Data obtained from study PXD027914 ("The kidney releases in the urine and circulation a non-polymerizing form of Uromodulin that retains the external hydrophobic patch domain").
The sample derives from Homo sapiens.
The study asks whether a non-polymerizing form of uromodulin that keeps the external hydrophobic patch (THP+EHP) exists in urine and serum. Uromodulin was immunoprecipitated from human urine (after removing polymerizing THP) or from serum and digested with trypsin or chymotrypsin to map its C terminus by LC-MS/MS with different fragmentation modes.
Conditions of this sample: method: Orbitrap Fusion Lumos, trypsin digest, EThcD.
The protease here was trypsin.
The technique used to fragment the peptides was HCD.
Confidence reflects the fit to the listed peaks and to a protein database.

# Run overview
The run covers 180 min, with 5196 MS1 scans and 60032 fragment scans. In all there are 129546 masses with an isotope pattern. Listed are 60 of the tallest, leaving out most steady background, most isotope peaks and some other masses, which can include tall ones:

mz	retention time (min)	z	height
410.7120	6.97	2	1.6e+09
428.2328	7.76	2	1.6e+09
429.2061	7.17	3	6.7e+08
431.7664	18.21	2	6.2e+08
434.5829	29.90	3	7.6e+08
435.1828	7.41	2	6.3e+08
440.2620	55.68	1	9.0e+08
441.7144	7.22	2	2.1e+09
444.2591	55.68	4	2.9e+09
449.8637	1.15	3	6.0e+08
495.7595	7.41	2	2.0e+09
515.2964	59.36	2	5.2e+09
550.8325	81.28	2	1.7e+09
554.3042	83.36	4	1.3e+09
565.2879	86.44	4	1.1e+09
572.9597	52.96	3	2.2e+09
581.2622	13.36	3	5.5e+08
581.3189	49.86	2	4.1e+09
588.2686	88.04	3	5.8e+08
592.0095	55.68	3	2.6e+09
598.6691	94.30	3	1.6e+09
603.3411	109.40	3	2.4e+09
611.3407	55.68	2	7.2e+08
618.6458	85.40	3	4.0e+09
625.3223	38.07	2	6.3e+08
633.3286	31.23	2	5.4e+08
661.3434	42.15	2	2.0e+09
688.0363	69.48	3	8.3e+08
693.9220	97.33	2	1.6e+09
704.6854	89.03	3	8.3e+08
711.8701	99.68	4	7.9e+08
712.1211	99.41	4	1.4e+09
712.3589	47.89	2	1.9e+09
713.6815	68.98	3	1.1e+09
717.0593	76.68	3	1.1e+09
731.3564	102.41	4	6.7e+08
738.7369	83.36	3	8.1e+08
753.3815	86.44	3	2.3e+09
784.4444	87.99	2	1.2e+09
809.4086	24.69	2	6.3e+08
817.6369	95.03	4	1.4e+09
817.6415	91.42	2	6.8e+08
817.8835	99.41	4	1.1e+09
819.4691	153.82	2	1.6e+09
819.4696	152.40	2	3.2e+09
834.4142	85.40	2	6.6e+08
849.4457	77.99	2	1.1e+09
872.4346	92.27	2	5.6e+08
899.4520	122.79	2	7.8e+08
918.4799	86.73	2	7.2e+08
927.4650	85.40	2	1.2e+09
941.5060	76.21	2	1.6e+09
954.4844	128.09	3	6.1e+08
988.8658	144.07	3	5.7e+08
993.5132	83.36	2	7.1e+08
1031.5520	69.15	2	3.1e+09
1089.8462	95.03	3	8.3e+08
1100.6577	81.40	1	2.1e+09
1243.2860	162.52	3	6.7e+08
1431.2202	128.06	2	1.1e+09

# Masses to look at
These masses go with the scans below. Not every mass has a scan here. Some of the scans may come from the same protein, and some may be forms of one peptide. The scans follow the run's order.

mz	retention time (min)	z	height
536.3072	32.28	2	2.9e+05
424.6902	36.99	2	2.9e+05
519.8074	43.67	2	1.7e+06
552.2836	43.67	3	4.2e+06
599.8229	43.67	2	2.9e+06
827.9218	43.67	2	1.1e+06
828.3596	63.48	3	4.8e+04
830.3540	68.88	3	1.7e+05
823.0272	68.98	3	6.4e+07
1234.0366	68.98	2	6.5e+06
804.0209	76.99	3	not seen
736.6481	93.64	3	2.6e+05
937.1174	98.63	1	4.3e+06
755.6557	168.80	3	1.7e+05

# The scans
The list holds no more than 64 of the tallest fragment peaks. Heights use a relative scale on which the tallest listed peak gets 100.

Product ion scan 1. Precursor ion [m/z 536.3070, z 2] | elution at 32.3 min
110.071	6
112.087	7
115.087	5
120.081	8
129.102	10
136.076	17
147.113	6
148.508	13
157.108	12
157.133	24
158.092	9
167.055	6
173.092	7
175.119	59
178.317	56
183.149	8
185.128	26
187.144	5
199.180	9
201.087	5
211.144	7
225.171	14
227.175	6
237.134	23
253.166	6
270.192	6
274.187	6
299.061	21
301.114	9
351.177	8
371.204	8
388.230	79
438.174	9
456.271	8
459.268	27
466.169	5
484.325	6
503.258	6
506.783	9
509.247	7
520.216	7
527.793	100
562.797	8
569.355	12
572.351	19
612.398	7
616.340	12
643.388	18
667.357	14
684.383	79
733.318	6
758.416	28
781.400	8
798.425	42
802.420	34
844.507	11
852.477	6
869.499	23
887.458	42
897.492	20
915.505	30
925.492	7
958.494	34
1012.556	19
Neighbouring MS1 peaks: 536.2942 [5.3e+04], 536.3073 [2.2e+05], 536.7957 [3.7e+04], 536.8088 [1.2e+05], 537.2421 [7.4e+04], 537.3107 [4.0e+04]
Assignment: RIWLDNVR
Certainty: very strong
From: CD5 antigen-like (CD5L, O43866)
Assignments: [(175.12, "y1"), (274.19, "y2"), (388.23, "y3"), (503.26, "y4"), (616.34, "y5"), (802.42, "y6"), (915.51, "y7"), (270.19, "b2"), (456.27, "b3"), (569.36, "b4"), (684.38, "b5"), (798.43, "b6"), (897.49, "b7"), (157.11, "y1-H2O"), (158.09, "y1-NH3"), (371.20, "y3-NH3"), (253.17, "b2-NH3"), (667.36, "b5-NH3"), (781.40, "b6-NH3"), (869.50, "a7"), (527.79, "precursor-NH3++"), (112.09, "imm(R-NH3)")]

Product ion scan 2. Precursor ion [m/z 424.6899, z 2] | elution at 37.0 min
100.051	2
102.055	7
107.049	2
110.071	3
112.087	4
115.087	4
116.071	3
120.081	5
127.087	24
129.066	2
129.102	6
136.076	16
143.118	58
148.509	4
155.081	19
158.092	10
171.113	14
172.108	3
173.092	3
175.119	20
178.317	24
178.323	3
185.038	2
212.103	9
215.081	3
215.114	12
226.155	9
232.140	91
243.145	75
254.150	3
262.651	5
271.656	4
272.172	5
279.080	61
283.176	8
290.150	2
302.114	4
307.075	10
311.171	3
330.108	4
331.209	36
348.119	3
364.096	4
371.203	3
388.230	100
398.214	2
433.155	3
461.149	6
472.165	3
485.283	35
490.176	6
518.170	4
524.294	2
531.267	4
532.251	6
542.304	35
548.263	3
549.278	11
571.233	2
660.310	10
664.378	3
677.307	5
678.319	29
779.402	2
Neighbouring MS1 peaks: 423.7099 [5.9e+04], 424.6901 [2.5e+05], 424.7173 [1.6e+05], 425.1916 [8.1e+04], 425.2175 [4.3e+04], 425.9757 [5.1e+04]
Assignment: C(pyrocam)YGPGVGR
Certainty: moderate
From: CD5 antigen-like (CD5L, O43866), if the peptide is right
Assignments: [(175.12, "y1"), (232.14, "y2"), (331.21, "y3"), (388.23, "y4"), (485.28, "y5"), (243.15, "y5++"), (542.30, "y6"), (271.66, "y6++"), (307.08, "b2"), (364.10, "b3"), (461.15, "b4"), (518.17, "b5"), (158.09, "y1-NH3"), (215.11, "y2-NH3"), (371.20, "y4-NH3"), (279.08, "a2"), (433.16, "a4"), (490.18, "a5"), (127.09, "int GP-CO"), (155.08, "int GP"), (212.10, "int GPG"), (254.15, "int PGV"), (311.17, "int GPGV"), (112.09, "imm(R-NH3)"), (136.08, "imm(Y)")]

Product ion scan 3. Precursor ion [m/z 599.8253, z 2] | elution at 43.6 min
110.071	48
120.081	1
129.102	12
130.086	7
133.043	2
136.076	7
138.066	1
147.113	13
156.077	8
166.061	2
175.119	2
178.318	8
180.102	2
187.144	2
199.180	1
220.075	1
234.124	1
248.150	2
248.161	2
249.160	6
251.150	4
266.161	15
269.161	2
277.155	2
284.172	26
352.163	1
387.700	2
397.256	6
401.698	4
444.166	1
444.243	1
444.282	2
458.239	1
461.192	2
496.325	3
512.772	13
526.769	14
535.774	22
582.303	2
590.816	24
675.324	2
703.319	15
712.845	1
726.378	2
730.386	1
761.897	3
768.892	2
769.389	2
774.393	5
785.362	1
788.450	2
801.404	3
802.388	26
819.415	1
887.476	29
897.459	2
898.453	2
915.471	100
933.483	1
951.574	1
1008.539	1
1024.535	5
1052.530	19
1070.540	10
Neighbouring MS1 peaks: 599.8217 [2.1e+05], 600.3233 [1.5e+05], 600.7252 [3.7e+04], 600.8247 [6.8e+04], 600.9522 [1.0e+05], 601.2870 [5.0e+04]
Assignment: C(cam)SGRLEVLHK
Certainty: very strong
From: CD5 antigen-like (CD5L, O43866)
Assignments: [(147.11, "y1"), (284.17, "y2"), (397.26, "y3"), (496.33, "y4"), (951.57, "y8"), (461.19, "b4"), (703.32, "b6"), (352.16, "b6++"), (802.39, "b7"), (401.70, "b7++"), (915.47, "b8"), (458.24, "b8++"), (1052.53, "b9"), (526.77, "b9++"), (129.10, "y1-H2O"), (130.09, "y1-NH3"), (266.16, "y2-H2O"), (444.17, "b4-NH3"), (785.36, "b7-NH3"), (897.46, "b8-H2O"), (898.45, "b8-NH3"), (133.04, "a1"), (220.08, "a2"), (675.32, "a6"), (774.39, "a7"), (887.48, "a8"), (1024.54, "a9"), (590.82, "precursor-H2O++"), (251.15, "int LH"), (110.07, "imm(H)")]

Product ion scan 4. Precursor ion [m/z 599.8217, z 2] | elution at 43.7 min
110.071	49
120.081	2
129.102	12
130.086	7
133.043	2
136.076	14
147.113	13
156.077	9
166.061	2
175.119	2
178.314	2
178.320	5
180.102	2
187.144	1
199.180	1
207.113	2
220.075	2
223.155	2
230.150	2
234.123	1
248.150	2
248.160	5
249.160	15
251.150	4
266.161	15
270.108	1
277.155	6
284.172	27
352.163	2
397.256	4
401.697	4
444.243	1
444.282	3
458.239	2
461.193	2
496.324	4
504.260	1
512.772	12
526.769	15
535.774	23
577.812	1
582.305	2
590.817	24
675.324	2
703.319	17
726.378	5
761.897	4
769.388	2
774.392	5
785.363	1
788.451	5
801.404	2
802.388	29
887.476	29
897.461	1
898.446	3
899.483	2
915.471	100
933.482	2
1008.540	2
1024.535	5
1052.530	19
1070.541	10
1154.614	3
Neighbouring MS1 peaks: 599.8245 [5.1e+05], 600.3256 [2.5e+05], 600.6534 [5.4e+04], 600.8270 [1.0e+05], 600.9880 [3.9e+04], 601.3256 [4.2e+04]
The same precursor as scan 3 and at about the same time. Recurring here: scan 3's b8, b8++, b9, b9++, y1, y2, y3 and y4.
Assignment: C(cam)SGRLEVLHK
Certainty: very strong
From: CD5 antigen-like (CD5L, O43866)
Assignments: [(147.11, "y1"), (284.17, "y2"), (397.26, "y3"), (496.32, "y4"), (461.19, "b4"), (703.32, "b6"), (352.16, "b6++"), (802.39, "b7"), (401.70, "b7++"), (915.47, "b8"), (458.24, "b8++"), (1052.53, "b9"), (526.77, "b9++"), (129.10, "y1-H2O"), (130.09, "y1-NH3"), (266.16, "y2-H2O"), (785.36, "b7-NH3"), (897.46, "b8-H2O"), (898.45, "b8-NH3"), (133.04, "a1"), (220.08, "a2"), (675.32, "a6"), (774.39, "a7"), (887.48, "a8"), (1024.54, "a9"), (590.82, "precursor-H2O++"), (223.16, "int LH-CO"), (251.15, "int LH"), (110.07, "imm(H)")]

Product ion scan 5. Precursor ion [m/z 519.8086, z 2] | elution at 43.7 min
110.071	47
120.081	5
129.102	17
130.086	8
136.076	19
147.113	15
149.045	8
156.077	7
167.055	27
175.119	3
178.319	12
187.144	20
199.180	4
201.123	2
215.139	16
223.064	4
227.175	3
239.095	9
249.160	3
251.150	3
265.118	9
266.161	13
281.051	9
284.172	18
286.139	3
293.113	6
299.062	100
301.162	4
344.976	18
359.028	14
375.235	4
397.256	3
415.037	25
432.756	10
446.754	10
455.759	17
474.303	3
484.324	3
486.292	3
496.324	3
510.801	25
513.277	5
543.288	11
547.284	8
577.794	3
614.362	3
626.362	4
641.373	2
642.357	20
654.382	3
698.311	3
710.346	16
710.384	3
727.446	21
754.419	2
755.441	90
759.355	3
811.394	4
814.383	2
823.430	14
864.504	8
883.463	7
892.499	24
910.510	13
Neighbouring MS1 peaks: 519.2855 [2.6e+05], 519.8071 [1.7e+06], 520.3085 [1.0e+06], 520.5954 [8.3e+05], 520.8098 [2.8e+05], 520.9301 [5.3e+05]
Compared with scan 4, this peptide measures about 160.03 Da lighter. The two peak together, so the shorter may have broken off the longer in the ion source. Shared peaks include scan 4's y1, y2, y3 and y4. Moved by the same mass: that scan's b4 to 301.16 (b3 here), b6 to 543.29 (b5 here), b7 to 642.36 (b6 here), b8 to 755.44 (b7 here), b9 to 892.50 (b8 here).
Assignment: SGRLEVLHK
Certainty: very strong
From: CD5 antigen-like (CD5L, O43866)
Assignments: [(147.11, "y1"), (284.17, "y2"), (397.26, "y3"), (496.32, "y4"), (301.16, "b3"), (543.29, "b5"), (642.36, "b6"), (755.44, "b7"), (892.50, "b8"), (446.75, "b8++"), (129.10, "y1-H2O"), (130.09, "y1-NH3"), (266.16, "y2-H2O"), (614.36, "a6"), (727.45, "a7"), (864.50, "a8"), (510.80, "precursor-H2O++"), (110.07, "imm(H)")]

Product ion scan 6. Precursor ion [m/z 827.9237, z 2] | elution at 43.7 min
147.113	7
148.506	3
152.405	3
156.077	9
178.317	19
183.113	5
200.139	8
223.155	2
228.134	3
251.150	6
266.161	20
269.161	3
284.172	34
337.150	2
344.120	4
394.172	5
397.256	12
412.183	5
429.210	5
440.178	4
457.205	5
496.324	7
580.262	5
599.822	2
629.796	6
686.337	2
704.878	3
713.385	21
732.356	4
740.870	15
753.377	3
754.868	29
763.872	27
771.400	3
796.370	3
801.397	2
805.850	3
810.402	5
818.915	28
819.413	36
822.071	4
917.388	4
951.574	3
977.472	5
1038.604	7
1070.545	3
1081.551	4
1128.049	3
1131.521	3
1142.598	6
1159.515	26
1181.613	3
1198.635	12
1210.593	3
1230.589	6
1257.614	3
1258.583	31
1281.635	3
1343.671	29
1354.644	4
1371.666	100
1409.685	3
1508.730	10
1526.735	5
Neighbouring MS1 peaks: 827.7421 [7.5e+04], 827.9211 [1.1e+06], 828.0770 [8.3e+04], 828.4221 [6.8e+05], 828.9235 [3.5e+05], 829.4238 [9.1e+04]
Compared with scan 3, the neutral mass is about 456.20 Da heavier. The two peak together, so the shorter may have broken off the longer in the ion source. Recurring here: scan 3's y1, y2, y3, y4 and y8. Moved by the same mass, divided by the ion's charge: that scan's b4 to 917.39 (b9 here), b6 to 1159.52 (b11 here), b6++ to 580.26 (b11++ here), b7 to 1258.58 (b12 here), b7++ to 629.80 (b12++ here).
Assignment: GGDNLC(cam)SGRLEVLHK
Certainty: very strong
From: CD5 antigen-like (CD5L, O43866)
Assignments: [(147.11, "y1"), (284.17, "y2"), (397.26, "y3"), (496.32, "y4"), (951.57, "y8"), (1038.60, "y9"), (1198.64, "y10"), (599.82, "y10++"), (713.39, "y12++"), (344.12, "b4"), (457.21, "b5"), (917.39, "b9"), (1159.52, "b11"), (580.26, "b11++"), (1258.58, "b12"), (629.80, "b12++"), (1371.67, "b13"), (686.34, "b13++"), (1508.73, "b14"), (754.87, "b14++"), (266.16, "y2-H2O"), (1181.61, "y10-NH3"), (704.88, "y12-NH3++"), (440.18, "b5-NH3"), (1354.64, "b13-NH3"), (429.21, "a5"), (1131.52, "a11"), (1230.59, "a12"), (1343.67, "a13"), (818.92, "precursor-H2O++"), (819.41, "precursor-NH3++"), (200.14, "int NL-CO"), (223.16, "int LH-CO"), (228.13, "int NL"), (251.15, "int LH")]

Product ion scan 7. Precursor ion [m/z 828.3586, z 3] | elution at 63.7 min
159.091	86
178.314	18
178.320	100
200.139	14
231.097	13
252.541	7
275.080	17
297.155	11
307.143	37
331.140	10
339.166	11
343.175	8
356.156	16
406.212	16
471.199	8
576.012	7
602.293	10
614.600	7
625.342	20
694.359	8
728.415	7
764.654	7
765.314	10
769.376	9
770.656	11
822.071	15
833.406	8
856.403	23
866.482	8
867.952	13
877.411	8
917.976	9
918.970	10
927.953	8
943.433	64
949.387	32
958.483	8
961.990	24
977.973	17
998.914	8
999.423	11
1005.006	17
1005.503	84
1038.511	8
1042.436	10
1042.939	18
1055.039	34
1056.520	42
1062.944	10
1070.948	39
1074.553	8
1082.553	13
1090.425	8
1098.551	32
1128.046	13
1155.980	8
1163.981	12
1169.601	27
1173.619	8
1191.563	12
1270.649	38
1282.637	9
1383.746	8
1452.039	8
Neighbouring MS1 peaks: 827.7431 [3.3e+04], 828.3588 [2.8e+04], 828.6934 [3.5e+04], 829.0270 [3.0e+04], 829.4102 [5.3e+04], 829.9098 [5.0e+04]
Assignment: GVWGSVC(cam)DDNW(ox)GEKEDQVVC(cam)K
Certainty: strong
From: CD5 antigen-like (CD5L, O43866)
Assignments: [(307.14, "y2"), (406.21, "y3"), (877.41, "y7"), (1005.50, "y8"), (1191.56, "y10"), (949.39, "y15++"), (998.91, "y16++"), (1042.44, "y17++"), (1070.95, "y18++"), (1163.98, "y19++"), (343.18, "b3"), (1090.43, "b10"), (331.14, "int WGS"), (159.09, "imm(W)"), (999.42, "y16++ M+1"), (1042.94, "y17++ M+1")]

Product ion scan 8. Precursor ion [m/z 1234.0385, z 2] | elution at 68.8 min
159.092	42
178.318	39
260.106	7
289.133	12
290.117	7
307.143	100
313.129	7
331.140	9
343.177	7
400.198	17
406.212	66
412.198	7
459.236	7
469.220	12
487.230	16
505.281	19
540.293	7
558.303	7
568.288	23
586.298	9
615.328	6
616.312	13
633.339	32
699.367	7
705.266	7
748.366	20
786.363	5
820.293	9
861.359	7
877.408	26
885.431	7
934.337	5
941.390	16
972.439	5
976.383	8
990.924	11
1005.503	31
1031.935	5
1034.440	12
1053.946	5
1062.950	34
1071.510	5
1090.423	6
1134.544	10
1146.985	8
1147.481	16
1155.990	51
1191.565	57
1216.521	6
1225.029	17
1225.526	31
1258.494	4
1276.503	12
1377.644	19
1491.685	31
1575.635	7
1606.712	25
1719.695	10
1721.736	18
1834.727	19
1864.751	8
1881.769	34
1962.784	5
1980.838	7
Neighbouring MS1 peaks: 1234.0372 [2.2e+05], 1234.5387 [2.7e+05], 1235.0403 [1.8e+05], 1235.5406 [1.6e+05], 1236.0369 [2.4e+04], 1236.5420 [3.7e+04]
Compared with scan 7, the neutral mass is about 15.99 Da lighter. The peaks in common include scan 7's b3, b10, y2, y3, y7, y8 and y10. Moved by the same mass, divided by the ion's charge: that scan's y15++ to 941.39, y16++ to 990.92, y17++ to 1034.44, y18++ to 1062.95, y19++ to 1155.99.
Assignment: GVWGSVC(cam)DDNWGEKEDQVVC(cam)K
Certainty: very strong
From: CD5 antigen-like (CD5L, O43866)
Assignments: [(307.14, "y2"), (406.21, "y3"), (505.28, "y4"), (633.34, "y5"), (748.37, "y6"), (877.41, "y7"), (1005.50, "y8"), (1134.54, "y9"), (1191.57, "y10"), (1377.64, "y11"), (1491.69, "y12"), (1606.71, "y13"), (1721.74, "y14"), (1881.77, "y15"), (941.39, "y15++"), (1980.84, "y16"), (990.92, "y16++"), (1034.44, "y17++"), (1062.95, "y18++"), (1155.99, "y19++"), (343.18, "b3"), (400.20, "b4"), (487.23, "b5"), (586.30, "b6"), (861.36, "b8"), (976.38, "b9"), (1090.42, "b10"), (1276.50, "b11"), (1719.70, "b15"), (1834.73, "b16"), (1962.78, "b17"), (289.13, "y2-H2O"), (290.12, "y2-NH3"), (616.31, "y5-NH3"), (1864.75, "y15-NH3"), (1053.95, "y18-H2O++"), (1146.99, "y19-H2O++"), (1147.48, "y19-NH3++"), (469.22, "b5-H2O"), (568.29, "b6-H2O"), (1258.49, "b11-H2O"), (459.24, "a5"), (558.30, "a6"), (1225.03, "precursor-H2O++"), (1225.53, "precursor-NH3++"), (260.11, "int VC(cam)"), (313.13, "int WGS-H2O"), (331.14, "int WGS"), (159.09, "imm(W)")]

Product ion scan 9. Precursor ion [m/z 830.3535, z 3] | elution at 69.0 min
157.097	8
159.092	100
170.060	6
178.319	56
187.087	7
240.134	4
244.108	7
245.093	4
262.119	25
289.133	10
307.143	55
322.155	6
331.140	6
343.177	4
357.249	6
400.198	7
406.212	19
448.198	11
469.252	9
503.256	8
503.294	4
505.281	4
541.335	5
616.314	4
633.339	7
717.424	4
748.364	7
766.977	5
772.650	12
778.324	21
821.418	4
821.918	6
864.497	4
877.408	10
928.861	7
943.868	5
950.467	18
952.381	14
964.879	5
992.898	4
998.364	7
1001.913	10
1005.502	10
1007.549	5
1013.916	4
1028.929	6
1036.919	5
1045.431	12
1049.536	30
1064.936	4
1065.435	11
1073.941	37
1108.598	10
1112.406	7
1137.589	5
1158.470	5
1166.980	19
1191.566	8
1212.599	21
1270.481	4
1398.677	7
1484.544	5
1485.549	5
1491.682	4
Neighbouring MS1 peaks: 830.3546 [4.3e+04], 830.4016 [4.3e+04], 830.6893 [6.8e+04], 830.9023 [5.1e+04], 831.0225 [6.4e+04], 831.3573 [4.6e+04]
Compared with scan 8, the neutral mass is about 21.98 Da heavier. Recurring here: that scan's y3, y4, y5, y6, y7, y8, y10 and y12. Shifted by that mass, divided by the ion's charge: scan 8's b9 to 998.36, b10 to 1112.41, y15++ to 952.38, y16++ to 1001.91, y17++ to 1045.43.
Assignment: GVWGSVC(cam)DDNWGEKEDQVVC(cam)K + a sodium ion in place of a proton (+21.982 Da) (site open)
Certainty: strong
From: CD5 antigen-like (CD5L, O43866)
Assignments: [(307.14, "y2"), (406.21, "y3"), (505.28, "y4"), (633.34, "y5"), (748.36, "y6"), (877.41, "y7"), (1005.50, "y8"), (503.26, "y8++"), (1191.57, "y10"), (1491.68, "y12"), (952.38, "y15++"), (1001.91, "y16++"), (1045.43, "y17++"), (1073.94, "y18++"), (1166.98, "y19++"), (778.32, "y19+++"), (157.10, "b2"), (343.18, "b3"), (400.20, "b4"), (998.36, "b9"), (1112.41, "b10"), (1484.54, "b13"), (928.86, "b16++"), (992.90, "b17++"), (289.13, "y2-H2O"), (616.31, "y5-NH3"), (943.87, "y15-NH3++"), (1036.92, "y17-NH3++"), (1064.94, "y18-H2O++"), (1065.44, "y18-NH3++"), (1158.47, "y19-NH3++"), (244.11, "int WG"), (331.14, "int WGS"), (159.09, "imm(W)"), (1485.55, "b13 M+1")]

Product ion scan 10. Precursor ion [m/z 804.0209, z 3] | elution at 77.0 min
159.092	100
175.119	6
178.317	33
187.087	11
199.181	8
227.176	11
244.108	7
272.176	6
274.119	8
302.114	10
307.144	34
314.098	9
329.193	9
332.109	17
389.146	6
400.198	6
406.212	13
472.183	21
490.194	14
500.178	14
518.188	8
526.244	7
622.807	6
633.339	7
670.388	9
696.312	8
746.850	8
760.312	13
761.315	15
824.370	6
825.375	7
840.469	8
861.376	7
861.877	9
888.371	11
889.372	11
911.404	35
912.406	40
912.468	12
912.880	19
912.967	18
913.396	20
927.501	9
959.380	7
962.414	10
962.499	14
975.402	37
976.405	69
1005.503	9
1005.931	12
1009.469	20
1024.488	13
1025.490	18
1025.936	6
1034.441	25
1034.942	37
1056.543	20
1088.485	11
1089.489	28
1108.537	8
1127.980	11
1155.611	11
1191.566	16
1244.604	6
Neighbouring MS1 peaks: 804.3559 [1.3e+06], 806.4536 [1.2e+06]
Against scan 8, the neutral mass is about 57.02 Da lighter. Recurring here: scan 8's y2, y3, y5, y8, y10 and y17++.
Assignment: VWGSVC(cam)DDNWGEKEDQVVC(cam)K
Certainty: strong
From: CD5 antigen-like (CD5L, O43866)
Assignments: [(307.14, "y2"), (406.21, "y3"), (633.34, "y5"), (1005.50, "y8"), (1191.57, "y10"), (861.38, "y14++"), (1034.44, "y17++"), (1025.94, "y17-NH3++"), (159.09, "imm(W)"), (861.88, "y14++ M+1"), (1034.94, "y17++ M+1")]

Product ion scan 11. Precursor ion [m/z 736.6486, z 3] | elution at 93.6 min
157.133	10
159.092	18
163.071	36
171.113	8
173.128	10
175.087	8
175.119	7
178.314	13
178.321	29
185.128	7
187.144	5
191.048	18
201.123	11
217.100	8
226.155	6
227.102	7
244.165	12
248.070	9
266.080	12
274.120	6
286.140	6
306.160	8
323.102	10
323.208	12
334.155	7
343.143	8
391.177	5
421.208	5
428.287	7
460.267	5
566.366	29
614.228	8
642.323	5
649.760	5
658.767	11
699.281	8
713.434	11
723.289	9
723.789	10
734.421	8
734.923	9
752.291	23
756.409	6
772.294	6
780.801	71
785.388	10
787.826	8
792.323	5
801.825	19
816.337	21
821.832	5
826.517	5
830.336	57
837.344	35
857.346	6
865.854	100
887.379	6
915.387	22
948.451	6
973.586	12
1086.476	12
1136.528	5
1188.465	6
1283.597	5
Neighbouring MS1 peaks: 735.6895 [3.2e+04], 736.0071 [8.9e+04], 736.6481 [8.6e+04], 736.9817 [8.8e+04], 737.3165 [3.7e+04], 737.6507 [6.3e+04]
Assignment: FWGFHDC(cam)THQEDVAVIC(cam)S
Certainty: very strong
From: CD5 antigen-like (CD5L, O43866)
Assignments: [(266.08, "y2"), (334.16, "b2"), (391.18, "b3"), (1188.47, "b9"), (658.77, "b10++"), (723.29, "b11++"), (780.80, "b12++"), (830.34, "b13++"), (865.85, "b14++"), (915.39, "b15++"), (248.07, "y2-H2O"), (649.76, "b10-H2O++"), (772.29, "b12-NH3++"), (857.35, "b14-NH3++"), (306.16, "a2"), (171.11, "int VA"), (274.12, "int IC(cam)"), (286.14, "int DVA"), (159.09, "imm(W)"), (723.79, "b11++ M+1")]

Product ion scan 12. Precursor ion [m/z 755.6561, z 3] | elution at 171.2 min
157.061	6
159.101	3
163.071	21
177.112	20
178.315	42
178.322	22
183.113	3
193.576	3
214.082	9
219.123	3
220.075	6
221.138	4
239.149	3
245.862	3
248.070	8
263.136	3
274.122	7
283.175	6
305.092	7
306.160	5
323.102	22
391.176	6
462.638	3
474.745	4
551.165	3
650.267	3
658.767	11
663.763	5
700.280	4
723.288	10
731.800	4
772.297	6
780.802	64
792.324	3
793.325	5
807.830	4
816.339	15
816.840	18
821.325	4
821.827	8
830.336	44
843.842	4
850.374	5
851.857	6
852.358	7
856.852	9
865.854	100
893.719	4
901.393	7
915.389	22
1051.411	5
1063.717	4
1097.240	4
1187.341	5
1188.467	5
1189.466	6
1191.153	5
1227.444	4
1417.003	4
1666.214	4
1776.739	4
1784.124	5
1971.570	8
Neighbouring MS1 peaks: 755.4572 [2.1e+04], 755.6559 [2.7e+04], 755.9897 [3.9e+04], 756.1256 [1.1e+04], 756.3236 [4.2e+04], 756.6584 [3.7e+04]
Compared with scan 11, this peptide measures about 57.02 Da heavier. Recurring here: scan 11's b3, b9, b10++, b11++, b12++, b13++, b14++ and b15++. Moved by the same mass: scan 11's y2 to 323.10 (y3 here).
Assignment: FWGFHDC(cam)THQEDVAVIC(cam)SG
Certainty: very strong
From: CD5 antigen-like (CD5L, O43866)
Assignments: [(163.07, "y2"), (323.10, "y3"), (391.18, "b3"), (1051.41, "b8"), (1188.47, "b9"), (658.77, "b10++"), (723.29, "b11++"), (780.80, "b12++"), (830.34, "b13++"), (865.85, "b14++"), (915.39, "b15++"), (305.09, "y3-H2O"), (821.33, "b13-H2O++"), (821.83, "b13-NH3++"), (856.85, "b14-H2O++"), (306.16, "a2"), (220.08, "int C(cam)S-CO"), (248.07, "int C(cam)S"), (274.12, "int IC(cam)"), (1189.47, "b9 M+1")]

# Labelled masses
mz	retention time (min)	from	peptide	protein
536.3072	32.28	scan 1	RIWLDNVR	CD5L
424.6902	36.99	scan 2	C(pyrocam)YGPGVGR (uncertain)	CD5L, if the peptide is right
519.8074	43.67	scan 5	SGRLEVLHK	CD5L
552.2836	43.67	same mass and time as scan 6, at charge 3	GGDNLC(cam)SGRLEVLHK	CD5L
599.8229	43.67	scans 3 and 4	C(cam)SGRLEVLHK	CD5L
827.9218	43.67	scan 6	GGDNLC(cam)SGRLEVLHK	CD5L
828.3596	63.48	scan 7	GVWGSVC(cam)DDNW(ox)GEKEDQVVC(cam)K	CD5L
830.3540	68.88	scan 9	GVWGSVC(cam)DDNWGEKEDQVVC(cam)K + a sodium ion in place of a proton (+21.982 Da) (site open)	CD5L
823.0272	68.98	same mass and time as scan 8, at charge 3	GVWGSVC(cam)DDNWGEKEDQVVC(cam)K	CD5L
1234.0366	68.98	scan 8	GVWGSVC(cam)DDNWGEKEDQVVC(cam)K	CD5L
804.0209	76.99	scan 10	VWGSVC(cam)DDNWGEKEDQVVC(cam)K	CD5L
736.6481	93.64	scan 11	FWGFHDC(cam)THQEDVAVIC(cam)S	CD5L
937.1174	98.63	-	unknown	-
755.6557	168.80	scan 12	FWGFHDC(cam)THQEDVAVIC(cam)SG	CD5L

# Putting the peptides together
- Scans 1, 3, 4, 5, 6, 7, 8, 9, 10, 11 and 12: 8 peptides of CD5 antigen-like (CD5L, O43866). These scans cover residues 248-283, 307-314 and 329-347 of its 347 residues. Scan 2 may belong here too.